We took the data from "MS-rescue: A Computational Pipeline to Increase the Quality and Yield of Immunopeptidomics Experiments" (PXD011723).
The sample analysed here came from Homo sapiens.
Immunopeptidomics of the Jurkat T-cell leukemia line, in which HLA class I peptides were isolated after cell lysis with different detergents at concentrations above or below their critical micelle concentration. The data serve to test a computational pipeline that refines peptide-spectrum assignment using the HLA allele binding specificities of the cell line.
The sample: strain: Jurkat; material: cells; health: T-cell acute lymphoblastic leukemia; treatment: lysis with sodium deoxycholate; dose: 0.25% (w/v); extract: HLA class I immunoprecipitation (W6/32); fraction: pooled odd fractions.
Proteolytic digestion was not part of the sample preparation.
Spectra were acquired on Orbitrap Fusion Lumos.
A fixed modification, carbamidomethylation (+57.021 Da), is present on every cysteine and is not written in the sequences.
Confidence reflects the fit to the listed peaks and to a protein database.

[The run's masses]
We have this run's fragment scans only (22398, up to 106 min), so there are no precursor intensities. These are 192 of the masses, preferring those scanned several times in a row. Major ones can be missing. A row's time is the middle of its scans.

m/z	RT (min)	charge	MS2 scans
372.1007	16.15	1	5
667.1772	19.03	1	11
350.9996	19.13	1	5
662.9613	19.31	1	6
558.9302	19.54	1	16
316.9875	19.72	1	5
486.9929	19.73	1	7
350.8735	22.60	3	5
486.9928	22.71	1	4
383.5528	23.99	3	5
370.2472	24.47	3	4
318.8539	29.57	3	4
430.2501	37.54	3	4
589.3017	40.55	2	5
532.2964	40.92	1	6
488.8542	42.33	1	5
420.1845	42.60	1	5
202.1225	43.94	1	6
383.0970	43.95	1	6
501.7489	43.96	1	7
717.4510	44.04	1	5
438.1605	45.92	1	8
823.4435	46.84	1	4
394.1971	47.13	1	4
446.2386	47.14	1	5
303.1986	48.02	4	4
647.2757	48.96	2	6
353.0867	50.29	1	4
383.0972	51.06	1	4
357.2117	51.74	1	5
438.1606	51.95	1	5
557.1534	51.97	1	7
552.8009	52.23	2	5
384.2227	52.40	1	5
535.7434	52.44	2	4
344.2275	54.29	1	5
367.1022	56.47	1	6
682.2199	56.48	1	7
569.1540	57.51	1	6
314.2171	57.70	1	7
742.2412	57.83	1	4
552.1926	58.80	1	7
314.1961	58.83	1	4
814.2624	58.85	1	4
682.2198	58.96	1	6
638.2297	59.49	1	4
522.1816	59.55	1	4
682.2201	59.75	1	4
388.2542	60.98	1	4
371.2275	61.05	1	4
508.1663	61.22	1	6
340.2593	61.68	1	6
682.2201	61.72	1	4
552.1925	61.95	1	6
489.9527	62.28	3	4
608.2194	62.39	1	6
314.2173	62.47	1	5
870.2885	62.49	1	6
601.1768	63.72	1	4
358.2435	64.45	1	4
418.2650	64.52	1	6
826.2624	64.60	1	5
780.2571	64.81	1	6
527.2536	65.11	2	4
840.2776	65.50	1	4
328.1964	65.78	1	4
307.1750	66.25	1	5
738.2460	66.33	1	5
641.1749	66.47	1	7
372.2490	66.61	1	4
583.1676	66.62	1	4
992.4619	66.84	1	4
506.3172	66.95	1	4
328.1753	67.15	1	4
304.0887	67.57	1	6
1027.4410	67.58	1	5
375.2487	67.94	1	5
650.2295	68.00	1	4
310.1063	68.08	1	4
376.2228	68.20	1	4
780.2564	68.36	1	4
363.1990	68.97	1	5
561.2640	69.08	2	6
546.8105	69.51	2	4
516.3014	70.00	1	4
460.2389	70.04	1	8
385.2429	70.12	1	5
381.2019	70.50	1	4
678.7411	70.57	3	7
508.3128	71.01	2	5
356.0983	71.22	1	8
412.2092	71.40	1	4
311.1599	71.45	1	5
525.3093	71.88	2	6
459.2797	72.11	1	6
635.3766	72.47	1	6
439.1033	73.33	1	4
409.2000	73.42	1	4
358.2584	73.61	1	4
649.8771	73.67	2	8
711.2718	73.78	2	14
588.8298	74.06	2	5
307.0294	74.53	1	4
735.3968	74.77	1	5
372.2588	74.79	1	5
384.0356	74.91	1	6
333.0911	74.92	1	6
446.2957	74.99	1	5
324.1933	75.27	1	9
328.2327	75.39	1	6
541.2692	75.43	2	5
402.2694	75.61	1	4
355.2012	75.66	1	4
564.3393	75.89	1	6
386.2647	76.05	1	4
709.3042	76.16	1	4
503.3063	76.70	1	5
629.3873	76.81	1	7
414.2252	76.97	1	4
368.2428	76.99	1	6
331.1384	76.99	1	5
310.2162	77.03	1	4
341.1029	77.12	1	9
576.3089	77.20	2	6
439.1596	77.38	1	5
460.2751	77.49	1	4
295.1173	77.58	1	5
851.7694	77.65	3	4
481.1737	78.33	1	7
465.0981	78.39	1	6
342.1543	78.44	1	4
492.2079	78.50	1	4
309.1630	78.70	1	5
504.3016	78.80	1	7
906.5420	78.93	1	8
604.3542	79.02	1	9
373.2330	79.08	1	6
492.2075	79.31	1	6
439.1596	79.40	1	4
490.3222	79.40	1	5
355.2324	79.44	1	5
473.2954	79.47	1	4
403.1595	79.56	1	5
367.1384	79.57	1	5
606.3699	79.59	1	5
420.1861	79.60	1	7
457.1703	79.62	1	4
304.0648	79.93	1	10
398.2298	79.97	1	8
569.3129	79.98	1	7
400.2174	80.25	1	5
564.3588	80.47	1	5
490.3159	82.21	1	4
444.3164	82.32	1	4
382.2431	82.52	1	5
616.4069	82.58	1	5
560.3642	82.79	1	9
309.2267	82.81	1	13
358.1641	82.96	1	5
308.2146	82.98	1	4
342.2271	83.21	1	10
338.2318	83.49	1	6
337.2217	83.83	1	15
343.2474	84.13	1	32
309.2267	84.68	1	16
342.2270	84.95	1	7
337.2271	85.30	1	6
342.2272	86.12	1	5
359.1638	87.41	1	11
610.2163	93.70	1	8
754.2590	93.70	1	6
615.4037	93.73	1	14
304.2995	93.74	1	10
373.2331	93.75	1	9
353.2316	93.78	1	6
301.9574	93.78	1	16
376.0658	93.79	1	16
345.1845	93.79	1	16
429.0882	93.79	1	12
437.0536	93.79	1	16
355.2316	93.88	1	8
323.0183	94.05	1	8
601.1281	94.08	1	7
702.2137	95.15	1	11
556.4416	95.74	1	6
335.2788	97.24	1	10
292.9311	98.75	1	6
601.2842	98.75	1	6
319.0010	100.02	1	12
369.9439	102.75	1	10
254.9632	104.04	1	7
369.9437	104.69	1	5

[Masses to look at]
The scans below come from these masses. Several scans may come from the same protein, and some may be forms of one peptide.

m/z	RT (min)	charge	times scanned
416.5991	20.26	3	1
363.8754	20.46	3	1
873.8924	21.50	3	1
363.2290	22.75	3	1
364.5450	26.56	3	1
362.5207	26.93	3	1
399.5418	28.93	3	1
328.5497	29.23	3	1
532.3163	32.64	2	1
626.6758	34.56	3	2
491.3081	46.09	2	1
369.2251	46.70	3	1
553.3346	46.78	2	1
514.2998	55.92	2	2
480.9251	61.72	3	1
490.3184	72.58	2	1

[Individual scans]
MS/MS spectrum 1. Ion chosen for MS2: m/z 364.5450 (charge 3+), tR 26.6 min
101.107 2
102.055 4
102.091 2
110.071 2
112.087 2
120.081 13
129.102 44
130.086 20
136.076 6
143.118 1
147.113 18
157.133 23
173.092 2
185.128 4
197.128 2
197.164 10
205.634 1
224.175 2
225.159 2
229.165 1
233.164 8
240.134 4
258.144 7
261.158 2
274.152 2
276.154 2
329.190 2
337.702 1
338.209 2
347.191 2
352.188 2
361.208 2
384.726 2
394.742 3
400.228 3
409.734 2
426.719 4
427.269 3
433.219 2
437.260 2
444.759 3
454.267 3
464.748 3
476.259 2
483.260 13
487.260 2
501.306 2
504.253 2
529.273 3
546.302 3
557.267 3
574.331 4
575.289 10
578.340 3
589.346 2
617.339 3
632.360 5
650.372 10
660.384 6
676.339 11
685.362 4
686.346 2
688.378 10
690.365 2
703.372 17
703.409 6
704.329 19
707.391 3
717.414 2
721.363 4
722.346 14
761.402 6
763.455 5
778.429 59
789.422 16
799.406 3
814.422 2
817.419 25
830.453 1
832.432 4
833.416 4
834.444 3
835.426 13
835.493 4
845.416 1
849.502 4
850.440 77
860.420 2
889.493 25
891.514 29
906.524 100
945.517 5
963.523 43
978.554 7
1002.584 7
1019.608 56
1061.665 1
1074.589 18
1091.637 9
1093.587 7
Identified fragments:
y1 147.113
y2 276.154
y3 347.191
y5 574.331
y6 703.372
y6++ 352.188
y7 850.440
y8 963.523
b5++ 337.702
b8 945.517
y1-H2O 129.102
y1-NH3 130.086
y2-H2O 258.144
y6-H2O 685.362
y6-NH3 686.346
y7-H2O 832.432
y7-NH3 833.416
b2-H2O 224.175
b2-NH3 225.159
b5-NH3++ 329.190
b7-NH3++ 400.228
b8-NH3++ 464.748
a1 101.107
internal FER 433.219
internal FERA 504.253
internal LFER 546.302
immonium E 102.055
immonium R-NH3 112.087
immonium F 120.081
Leading candidate: KLFERAAEK (confidence 99%)
Source protein: Cyclin-F (CCNF, P41002)

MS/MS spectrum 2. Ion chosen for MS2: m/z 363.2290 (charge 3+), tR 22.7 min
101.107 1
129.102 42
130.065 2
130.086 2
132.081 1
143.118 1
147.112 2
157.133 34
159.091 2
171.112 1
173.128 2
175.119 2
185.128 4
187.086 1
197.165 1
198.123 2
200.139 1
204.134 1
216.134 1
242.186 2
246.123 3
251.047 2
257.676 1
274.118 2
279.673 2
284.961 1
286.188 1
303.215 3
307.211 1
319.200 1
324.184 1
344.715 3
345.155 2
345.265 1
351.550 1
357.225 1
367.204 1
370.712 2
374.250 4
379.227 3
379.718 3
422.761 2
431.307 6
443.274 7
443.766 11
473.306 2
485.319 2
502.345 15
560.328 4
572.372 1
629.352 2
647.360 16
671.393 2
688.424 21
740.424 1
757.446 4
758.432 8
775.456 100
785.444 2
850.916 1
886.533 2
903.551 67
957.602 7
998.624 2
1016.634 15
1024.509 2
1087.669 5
Identified fragments:
y1 147.112
y2 303.215
y3 431.307
y4 502.345
y5 688.424
y5++ 344.715
y6 775.456
y7 903.551
y8 1016.634
b2 185.128
y1-H2O 129.102
y1-NH3 130.086
y2-NH3 286.188
y4-NH3 485.319
y5-NH3 671.393
y6-H2O 757.446
y6-NH3 758.432
y6-H2O++ 379.227
y6-NH3++ 379.718
y7-H2O++ 443.274
y7-NH3++ 443.766
y8-H2O 998.624
a2 157.133
prec-H2O+++ 357.225
prec 1087.669
internal KS-H2O 198.123
internal AK 200.139
internal KS 216.134
internal IK 242.186
internal SW-CO 246.123
internal SW 274.118
internal SWA 345.155
immonium K 101.107
immonium W 159.091
Leading candidate: AIKSWAKRK (confidence 99%)
Source protein: Meiotic nuclear division protein 1 homolog (MND1, Q9BWT6)

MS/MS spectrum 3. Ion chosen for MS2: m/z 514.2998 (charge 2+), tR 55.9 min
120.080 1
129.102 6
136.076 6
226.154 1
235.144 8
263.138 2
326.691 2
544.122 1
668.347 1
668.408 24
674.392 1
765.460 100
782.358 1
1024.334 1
Identified fragments:
y6 668.408
y7 765.460
b2 263.138
a2 235.144
immonium Y 136.076
Leading candidate: VYPPVRPSL (confidence 90%)
Source protein: Beta-galactosidase-1-like protein 3 (GLB1L3, Q8NCI6)

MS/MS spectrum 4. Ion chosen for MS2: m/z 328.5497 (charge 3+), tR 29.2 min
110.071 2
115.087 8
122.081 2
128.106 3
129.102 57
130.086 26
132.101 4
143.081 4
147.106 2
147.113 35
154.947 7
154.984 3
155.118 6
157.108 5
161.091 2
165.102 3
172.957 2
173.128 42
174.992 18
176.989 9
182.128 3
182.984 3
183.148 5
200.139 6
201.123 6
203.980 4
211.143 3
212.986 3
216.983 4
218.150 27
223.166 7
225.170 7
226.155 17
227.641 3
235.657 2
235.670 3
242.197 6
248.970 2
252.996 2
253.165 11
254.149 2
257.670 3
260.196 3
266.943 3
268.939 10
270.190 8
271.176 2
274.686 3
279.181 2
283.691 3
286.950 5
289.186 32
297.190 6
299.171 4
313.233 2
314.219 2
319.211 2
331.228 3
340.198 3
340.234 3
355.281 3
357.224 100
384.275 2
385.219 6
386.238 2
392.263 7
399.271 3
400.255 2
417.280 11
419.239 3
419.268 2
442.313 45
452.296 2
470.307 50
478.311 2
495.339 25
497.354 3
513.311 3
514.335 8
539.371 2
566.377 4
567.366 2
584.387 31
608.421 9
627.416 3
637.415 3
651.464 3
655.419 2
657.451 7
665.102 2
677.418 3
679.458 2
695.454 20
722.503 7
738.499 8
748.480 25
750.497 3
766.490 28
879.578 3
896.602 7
Identified fragments:
y1 147.113
y2 218.150
y3 289.186
y4 417.280
y5 514.335
y5++ 257.670
y6 627.416
y7++ 392.263
y8 896.602
b2 201.123
b3 357.224
b4 470.307
b4++ 235.657
b5 567.366
b6 695.454
b7 766.490
b8++ 419.268
y1-H2O 129.102
y1-NH3 130.086
y2-H2O 200.139
y3-H2O 271.176
y4-H2O 399.271
y4-NH3 400.255
y8-NH3 879.578
b3-NH3 340.198
b4-H2O 452.296
b7-H2O 748.480
a2 173.128
a4 442.313
a7 738.499
internal AA-CO 115.087
internal AA 143.081
internal LP-CO 183.148
internal LP 211.143
internal PK 226.155
internal IR-CO 242.197
internal IR 270.190
internal PKA 297.190
internal RLPK 495.339
Leading candidate: SIRLPKAAK (confidence 99%)
Source protein: Metastasis-associated protein MTA2 (MTA2, O94776)

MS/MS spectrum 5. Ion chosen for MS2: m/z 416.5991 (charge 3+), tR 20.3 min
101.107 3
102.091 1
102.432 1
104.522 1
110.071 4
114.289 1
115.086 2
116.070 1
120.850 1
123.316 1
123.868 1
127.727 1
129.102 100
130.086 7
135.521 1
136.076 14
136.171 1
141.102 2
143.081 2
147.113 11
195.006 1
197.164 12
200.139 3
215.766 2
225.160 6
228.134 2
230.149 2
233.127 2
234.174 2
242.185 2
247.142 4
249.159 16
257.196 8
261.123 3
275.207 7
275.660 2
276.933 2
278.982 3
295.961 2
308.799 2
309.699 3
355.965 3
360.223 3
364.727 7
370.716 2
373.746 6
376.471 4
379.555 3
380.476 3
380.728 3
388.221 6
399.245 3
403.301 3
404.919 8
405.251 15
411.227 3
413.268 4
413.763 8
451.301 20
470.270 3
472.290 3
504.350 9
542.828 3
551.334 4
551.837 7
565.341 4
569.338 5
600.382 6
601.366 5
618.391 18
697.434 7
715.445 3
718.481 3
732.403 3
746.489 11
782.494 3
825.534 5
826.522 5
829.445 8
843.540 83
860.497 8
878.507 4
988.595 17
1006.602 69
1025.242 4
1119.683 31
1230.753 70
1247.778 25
Identified fragments:
y1 147.113
y2 275.207
y3 403.301
y4 504.350
y5 618.391
y5++ 309.699
y6 746.489
y6++ 373.746
y7 843.540
y8 1006.602
y9 1119.683
b2 242.185
b3 405.251
y1-H2O 129.102
y1-NH3 130.086
y2-H2O 257.196
y5-H2O 600.382
y5-NH3 601.366
y7-H2O 825.534
y7-H2O++ 413.268
y7-NH3++ 413.763
y8-H2O 988.595
y9-NH3++ 551.837
b2-NH3 225.160
b3-NH3 388.221
b9-NH3++ 542.828
a1 101.107
prec 1247.778
internal TK 230.149
internal YP-CO 233.127
internal YP 261.123
internal KNTK 472.290
internal PKNTK 569.338
internal PKNTKK 697.434
immonium Y 136.076
Leading candidate: KIYPKNTKKK (confidence 99%)
Source protein: ATPase family AAA domain-containing protein 5 (ATAD5, Q96QE3)

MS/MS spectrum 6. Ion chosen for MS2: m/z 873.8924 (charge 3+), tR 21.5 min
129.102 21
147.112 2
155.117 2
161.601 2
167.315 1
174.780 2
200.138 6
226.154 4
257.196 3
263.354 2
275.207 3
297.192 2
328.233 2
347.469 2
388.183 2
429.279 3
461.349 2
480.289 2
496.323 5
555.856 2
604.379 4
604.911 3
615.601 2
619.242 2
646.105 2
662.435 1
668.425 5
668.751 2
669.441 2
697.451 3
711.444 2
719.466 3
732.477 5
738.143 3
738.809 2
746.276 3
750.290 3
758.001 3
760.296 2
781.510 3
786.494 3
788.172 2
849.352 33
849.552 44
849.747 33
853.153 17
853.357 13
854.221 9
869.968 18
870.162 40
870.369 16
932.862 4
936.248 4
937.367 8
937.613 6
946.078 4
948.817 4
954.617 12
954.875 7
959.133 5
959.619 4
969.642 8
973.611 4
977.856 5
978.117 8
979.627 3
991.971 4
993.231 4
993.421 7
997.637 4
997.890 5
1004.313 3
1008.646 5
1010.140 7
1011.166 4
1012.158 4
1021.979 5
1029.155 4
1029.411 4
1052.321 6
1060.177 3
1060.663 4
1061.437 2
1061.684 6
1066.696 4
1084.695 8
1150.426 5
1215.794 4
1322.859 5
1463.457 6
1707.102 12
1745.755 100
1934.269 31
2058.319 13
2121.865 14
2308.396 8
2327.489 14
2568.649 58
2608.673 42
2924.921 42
Identified fragments: nothing assigned
Leading candidate: none found

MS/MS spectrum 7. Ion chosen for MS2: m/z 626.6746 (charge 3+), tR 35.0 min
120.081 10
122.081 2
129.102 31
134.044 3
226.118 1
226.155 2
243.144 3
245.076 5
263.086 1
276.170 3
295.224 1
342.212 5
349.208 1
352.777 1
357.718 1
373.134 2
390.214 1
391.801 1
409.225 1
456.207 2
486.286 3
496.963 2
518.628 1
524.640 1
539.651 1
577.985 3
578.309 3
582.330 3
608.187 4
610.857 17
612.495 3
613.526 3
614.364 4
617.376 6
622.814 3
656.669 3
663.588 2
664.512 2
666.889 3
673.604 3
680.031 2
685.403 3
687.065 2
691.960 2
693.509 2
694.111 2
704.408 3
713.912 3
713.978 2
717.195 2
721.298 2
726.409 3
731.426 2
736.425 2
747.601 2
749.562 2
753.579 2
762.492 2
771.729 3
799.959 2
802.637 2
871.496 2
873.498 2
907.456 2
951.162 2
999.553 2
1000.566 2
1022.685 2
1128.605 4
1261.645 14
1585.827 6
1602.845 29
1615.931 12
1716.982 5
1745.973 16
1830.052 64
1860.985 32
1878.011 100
Identified fragments:
y1 134.044
y2 263.086
y7 907.456
y10 1261.645
y13 1602.845
b2 276.170
b3 390.214
b5 617.376
b6++ 357.718
b8++ 486.286
b10++ 614.364
b13 1615.931
y2-H2O 245.076
y3-H2O 373.134
y10-NH3++ 622.814
y13-NH3 1585.827
b6-NH3++ 349.208
b13-NH3++ 799.959
prec 1878.011
internal NKV 342.212
immonium F 120.081
Leading candidate: FKNKVPEKQKLFQED (confidence 99%)
Source protein: Cytochrome c oxidase subunit 7A2, mitochondrial (COX7A2, P14406) (or a close relative)

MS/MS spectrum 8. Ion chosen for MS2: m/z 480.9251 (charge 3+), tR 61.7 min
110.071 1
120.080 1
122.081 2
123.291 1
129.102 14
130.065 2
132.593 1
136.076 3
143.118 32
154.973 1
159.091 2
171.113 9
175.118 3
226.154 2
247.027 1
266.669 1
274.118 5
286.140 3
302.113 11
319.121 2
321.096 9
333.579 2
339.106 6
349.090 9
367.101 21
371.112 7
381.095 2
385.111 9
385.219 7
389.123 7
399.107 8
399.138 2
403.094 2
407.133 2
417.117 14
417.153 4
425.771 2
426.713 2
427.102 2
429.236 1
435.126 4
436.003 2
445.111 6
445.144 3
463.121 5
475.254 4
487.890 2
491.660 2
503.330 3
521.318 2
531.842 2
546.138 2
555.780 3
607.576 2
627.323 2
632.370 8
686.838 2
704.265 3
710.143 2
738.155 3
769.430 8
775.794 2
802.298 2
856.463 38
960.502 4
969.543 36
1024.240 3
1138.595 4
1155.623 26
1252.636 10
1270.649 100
Identified fragments:
y1 175.118
y4 503.330
y5 632.370
y6 769.430
y6++ 385.219
y7 856.463
y8 969.543
y9 1155.623
y10 1270.649
b2 171.113
b3 286.140
y9-NH3 1138.595
y10-H2O 1252.636
y10-NH3++ 627.323
a2 143.118
prec-NH3+++ 475.254
internal DW-CO 274.118
internal DW 302.113
immonium H 110.071
immonium W 159.091
Leading candidate: GLDWLSHELSKR (confidence 99%)
Source protein: ADP-ribosylation factor 5 (ARF5, P84085)

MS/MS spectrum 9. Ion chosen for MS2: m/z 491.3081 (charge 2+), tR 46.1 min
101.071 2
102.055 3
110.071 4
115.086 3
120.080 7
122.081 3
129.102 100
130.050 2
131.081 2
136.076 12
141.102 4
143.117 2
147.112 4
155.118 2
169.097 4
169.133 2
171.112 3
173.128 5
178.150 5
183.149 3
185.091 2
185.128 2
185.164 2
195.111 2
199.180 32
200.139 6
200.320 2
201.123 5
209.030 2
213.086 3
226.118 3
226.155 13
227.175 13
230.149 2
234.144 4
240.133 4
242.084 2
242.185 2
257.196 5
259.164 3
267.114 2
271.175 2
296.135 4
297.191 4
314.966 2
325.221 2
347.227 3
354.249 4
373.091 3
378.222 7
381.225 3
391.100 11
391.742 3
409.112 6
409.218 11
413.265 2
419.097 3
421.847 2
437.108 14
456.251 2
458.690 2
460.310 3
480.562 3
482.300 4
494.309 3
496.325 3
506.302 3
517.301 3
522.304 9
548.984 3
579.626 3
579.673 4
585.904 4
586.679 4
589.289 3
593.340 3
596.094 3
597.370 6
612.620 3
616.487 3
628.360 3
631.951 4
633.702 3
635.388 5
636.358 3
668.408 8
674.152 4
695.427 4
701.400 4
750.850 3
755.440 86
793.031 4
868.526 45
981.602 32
Identified fragments:
y1 147.112
y2 234.144
y3 347.227
y4 460.310
y5 597.370
y6 668.408
y7 755.440
y7++ 378.222
y8 868.526
b2 227.175
b5 522.304
b6 635.388
y1-H2O 129.102
a2 199.180
a5 494.309
prec-H2O++ 482.300
prec 981.602
internal SAH 296.135
internal LSAH 409.218
immonium H 110.071
Leading candidate: LLSAHLLSK (confidence 99%)
Source protein: ER degradation-enhancing alpha-mannosidase-like protein 2 (EDEM2, Q9BV94)

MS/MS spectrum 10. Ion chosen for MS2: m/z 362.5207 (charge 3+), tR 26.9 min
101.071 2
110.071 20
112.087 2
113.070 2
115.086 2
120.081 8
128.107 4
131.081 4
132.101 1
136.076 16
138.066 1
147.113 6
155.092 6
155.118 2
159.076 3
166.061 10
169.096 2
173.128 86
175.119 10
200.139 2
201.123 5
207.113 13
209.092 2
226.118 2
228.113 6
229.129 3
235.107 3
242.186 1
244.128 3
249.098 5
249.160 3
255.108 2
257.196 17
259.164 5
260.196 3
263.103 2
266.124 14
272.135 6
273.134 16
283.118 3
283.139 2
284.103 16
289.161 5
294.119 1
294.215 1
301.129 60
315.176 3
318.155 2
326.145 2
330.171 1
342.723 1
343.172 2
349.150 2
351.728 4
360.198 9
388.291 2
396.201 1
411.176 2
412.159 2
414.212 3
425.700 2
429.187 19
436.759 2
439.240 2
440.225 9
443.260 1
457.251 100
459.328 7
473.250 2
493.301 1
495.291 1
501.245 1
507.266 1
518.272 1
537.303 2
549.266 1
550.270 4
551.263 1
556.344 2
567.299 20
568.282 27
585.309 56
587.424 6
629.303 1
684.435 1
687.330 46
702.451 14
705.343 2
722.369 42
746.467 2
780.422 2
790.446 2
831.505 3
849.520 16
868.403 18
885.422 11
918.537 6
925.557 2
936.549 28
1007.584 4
Identified fragments:
y1 175.119
y2 289.161
y3 360.198
y4 457.251
y4++ 229.129
y5 585.309
y6 722.369
b2 201.123
b4 501.245
b5 629.303
y2-NH3 272.135
y3-NH3 343.172
y4-H2O 439.240
y4-NH3 440.225
y5-NH3 568.282
y6-NH3 705.343
y7-NH3 868.403
a2 173.128
a4 473.250
internal PA 169.096
internal QP 226.118
internal HQ 266.124
internal YH-CO 273.134
internal PAN 283.139
internal YH 301.129
internal LYH 414.212
internal YHQ 429.187
immonium Q 101.071
immonium H 110.071
immonium R-NH3 112.087
immonium Y 136.076
Leading candidate: SLYHQPANR (confidence 99%)
Source protein: Protein PALS1 (PALS1, Q8N3R9)

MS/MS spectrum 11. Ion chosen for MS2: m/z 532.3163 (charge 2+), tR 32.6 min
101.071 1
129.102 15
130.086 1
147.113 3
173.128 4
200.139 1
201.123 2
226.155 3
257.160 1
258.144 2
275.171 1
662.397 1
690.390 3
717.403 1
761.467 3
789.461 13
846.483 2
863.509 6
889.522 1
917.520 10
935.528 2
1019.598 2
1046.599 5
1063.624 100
Identified fragments:
y1 147.113
y2 275.171
y7 863.509
b2 201.123
b6 690.390
b7 789.461
b8 917.520
y1-H2O 129.102
y1-NH3 130.086
y2-H2O 257.160
y2-NH3 258.144
y7-NH3 846.483
a2 173.128
a6 662.397
a7 761.467
a8 889.522
prec 1063.624
immonium Q 101.071
Leading candidate: TVYRGLVQK (confidence 99%)
Source protein: Surfeit locus protein 2 (SURF2, Q15527)

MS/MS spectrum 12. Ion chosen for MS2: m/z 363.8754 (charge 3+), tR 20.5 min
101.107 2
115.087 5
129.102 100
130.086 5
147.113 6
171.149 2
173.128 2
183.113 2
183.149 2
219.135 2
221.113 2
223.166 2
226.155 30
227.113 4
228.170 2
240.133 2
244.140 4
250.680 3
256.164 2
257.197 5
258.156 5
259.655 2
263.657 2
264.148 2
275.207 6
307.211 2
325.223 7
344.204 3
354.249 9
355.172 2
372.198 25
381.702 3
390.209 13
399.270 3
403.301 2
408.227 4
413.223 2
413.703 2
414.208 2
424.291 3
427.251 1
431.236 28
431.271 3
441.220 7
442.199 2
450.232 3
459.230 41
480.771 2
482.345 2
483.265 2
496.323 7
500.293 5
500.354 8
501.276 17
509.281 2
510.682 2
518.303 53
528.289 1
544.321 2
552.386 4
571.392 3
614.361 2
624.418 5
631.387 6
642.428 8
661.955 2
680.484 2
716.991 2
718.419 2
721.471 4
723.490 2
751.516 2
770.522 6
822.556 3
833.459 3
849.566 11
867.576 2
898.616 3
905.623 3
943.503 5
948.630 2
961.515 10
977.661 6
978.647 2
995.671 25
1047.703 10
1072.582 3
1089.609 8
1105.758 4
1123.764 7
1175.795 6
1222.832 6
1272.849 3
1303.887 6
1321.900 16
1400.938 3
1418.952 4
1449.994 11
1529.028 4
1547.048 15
Identified fragments:
y1 147.113
y3 431.271
y4 518.303
y4++ 259.655
y5 631.387
y6 718.419
b2 258.156
b3 372.198
b4 459.230
b7++ 408.227
b8 943.503
y1-H2O 129.102
y1-NH3 130.086
y4-H2O 500.293
y4-NH3 501.276
y5-NH3 614.361
b3-NH3 355.172
b4-H2O 441.220
b4-NH3 442.199
b4-H2O++ 221.113
a3 344.204
a4 431.236
prec 1089.609
immonium K 101.107
Leading candidate: RTNSISRQK (confidence 99%)
Source protein: GRB2-related adapter protein 2 (GRAP2, O75791)

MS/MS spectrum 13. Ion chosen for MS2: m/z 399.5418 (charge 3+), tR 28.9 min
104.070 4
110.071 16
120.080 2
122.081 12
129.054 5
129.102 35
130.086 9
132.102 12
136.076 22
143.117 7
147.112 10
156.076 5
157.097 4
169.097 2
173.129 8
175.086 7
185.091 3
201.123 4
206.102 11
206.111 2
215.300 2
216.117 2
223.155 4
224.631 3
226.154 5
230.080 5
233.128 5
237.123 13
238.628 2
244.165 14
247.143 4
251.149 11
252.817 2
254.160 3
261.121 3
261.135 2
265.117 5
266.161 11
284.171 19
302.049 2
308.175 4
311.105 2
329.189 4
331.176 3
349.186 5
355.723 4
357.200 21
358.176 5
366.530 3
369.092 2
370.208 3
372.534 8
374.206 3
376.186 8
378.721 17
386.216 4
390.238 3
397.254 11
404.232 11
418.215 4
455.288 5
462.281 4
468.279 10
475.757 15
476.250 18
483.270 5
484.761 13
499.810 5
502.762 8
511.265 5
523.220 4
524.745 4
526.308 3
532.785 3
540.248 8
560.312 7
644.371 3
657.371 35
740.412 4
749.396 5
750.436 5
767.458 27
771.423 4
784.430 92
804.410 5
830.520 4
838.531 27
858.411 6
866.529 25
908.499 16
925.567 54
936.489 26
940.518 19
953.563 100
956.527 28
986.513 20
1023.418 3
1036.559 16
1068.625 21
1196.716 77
Identified fragments:
y1 147.112
y2 284.171
y3 397.254
y5 657.371
y5++ 329.189
y6 804.410
b4 540.248
y1-H2O 129.102
y1-NH3 130.086
y2-H2O 266.161
y6-CH4SO 740.412
b3-NH3 376.186
b4-CH4SO 476.250
b4-NH3 523.220
b8-CH4SO 986.513
immonium H 110.071
immonium Y 136.076
Leading candidate: KTYM(+15.99)PYLHK (confidence 90%)
Source protein: Beta-galactosidase-1-like protein 3 (GLB1L3, Q8NCI6)

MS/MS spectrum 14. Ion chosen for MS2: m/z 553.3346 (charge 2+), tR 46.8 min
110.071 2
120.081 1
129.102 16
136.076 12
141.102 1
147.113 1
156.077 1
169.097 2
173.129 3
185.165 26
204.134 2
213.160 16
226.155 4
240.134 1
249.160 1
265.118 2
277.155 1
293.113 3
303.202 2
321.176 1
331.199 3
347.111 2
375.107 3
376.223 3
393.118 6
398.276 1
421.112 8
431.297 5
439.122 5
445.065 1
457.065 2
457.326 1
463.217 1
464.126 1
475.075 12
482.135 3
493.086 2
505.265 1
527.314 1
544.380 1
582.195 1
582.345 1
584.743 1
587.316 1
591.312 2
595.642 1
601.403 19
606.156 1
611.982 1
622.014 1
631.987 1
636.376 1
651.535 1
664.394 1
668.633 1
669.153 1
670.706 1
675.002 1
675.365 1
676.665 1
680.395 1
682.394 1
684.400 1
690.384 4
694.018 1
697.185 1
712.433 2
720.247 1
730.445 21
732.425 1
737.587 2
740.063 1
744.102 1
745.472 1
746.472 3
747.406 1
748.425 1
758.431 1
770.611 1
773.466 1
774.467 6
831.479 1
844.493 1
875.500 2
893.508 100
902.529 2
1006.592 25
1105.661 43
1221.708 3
Identified fragments:
y1 147.113
y2 204.134
y3 303.202
y4 431.297
y5 544.380
y6 601.403
y7 730.445
y8 893.508
y9 1006.592
b2 213.160
b3 376.223
b4 505.265
b6 675.365
b8 902.529
y1-H2O 129.102
y7-H2O 712.433
y8-H2O 875.500
a2 185.165
prec 1105.661
internal LY-CO 249.160
internal YE-CO 265.118
internal LY 277.155
internal YE 293.113
internal GIKV 398.276
internal LYEG 463.217
immonium Y 136.076
Leading candidate: VLYEGIKVGK (confidence 99%)
Source protein: Protein SLC31A2 (SLC31A2, O15432)

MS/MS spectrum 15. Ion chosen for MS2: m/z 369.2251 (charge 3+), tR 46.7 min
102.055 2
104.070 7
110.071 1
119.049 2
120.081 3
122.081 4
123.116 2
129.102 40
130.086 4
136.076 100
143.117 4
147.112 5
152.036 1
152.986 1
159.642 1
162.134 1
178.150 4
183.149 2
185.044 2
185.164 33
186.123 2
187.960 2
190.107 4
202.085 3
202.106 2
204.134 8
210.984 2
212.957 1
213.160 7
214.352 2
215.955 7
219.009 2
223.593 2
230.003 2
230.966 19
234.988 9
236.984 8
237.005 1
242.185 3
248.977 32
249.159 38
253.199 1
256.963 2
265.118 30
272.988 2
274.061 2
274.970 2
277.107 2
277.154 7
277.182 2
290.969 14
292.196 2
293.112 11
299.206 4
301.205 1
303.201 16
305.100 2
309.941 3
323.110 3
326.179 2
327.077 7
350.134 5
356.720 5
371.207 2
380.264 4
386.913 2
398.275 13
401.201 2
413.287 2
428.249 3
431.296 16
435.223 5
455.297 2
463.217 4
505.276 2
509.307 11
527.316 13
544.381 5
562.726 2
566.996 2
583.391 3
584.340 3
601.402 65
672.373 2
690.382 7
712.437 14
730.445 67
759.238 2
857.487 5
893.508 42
Same neutral mass as scan 14, at another charge and at about the same time. The peaks in common include scan 14's y1, y2, y3, y4, y5, y6, y7 and y8.
Identified fragments:
y1 147.112
y2 204.134
y3 303.201
y4 431.296
y5 544.381
y6 601.402
y6++ 301.205
y7 730.445
y8 893.508
b2 213.160
y1-H2O 129.102
y1-NH3 130.086
y2-H2O 186.123
y4-H2O 413.287
y7-H2O 712.437
y7-H2O++ 356.720
a2 185.164
internal IK 242.185
internal LY-CO 249.159
internal YE-CO 265.118
internal LY 277.154
internal YE 293.112
internal GIK 299.206
internal YEG 350.134
internal GIKV 398.275
internal EGIK 428.249
internal LYEG 463.217
immonium E 102.055
immonium Y 136.076
Leading candidate: VLYEGIKVGK (confidence 99%)
Source protein: Protein SLC31A2 (SLC31A2, O15432)

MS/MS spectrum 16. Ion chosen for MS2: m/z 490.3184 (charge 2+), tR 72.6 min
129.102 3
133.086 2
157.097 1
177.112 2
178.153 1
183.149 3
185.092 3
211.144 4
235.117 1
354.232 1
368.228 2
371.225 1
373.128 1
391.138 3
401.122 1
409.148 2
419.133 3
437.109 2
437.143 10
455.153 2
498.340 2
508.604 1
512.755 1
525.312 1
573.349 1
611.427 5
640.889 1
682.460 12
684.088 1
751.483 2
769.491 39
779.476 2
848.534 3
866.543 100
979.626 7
Identified fragments:
y4 498.340
y5 611.427
y6 682.460
y7 769.491
y8 866.543
b2 211.144
b7++ 368.228
b8 848.534
y7-H2O 751.483
a2 183.149
prec 979.626
internal PS-CO 157.097
internal PS 185.092
internal PSALR 525.312
Leading candidate: LPSALRPLL (confidence 99%)
Source protein: cGMP-inhibited 3',5'-cyclic phosphodiesterase 3B (PDE3B, Q13370)

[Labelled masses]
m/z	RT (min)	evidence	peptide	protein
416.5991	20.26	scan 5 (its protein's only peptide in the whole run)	KIYPKNTKKK	ATAD5 (rests on one peptide)
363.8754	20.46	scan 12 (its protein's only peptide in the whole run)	RTNSISRQK	GRAP2 (rests on one peptide)
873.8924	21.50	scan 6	unassigned	-
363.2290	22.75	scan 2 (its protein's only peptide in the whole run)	AIKSWAKRK	MND1 (rests on one peptide)
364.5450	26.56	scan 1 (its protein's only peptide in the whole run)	KLFERAAEK	CCNF (rests on one peptide)
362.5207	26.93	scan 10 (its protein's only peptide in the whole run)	SLYHQPANR	PALS1 (rests on one peptide)
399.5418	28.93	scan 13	KTYM(+15.99)PYLHK	GLB1L3
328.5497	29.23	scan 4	SIRLPKAAK	MTA2
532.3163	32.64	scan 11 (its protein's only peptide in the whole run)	TVYRGLVQK	SURF2 (rests on one peptide)
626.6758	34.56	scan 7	FKNKVPEKQKLFQED	COX7A2 (or a close relative)
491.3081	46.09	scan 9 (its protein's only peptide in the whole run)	LLSAHLLSK	EDEM2 (rests on one peptide)
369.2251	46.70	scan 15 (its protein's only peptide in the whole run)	VLYEGIKVGK	SLC31A2 (rests on one peptide)
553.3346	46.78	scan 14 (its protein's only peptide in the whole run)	VLYEGIKVGK	SLC31A2 (rests on one peptide)
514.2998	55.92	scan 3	VYPPVRPSL	GLB1L3
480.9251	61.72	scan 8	GLDWLSHELSKR	ARF5
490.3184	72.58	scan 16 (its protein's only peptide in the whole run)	LPSALRPLL	PDE3B (rests on one peptide)

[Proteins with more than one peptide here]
- Scans 3 and 13: 2 peptides of Beta-galactosidase-1-like protein 3 (GLB1L3, Q8NCI6). These scans cover residues 235-243 and 408-416 of its 653 residues.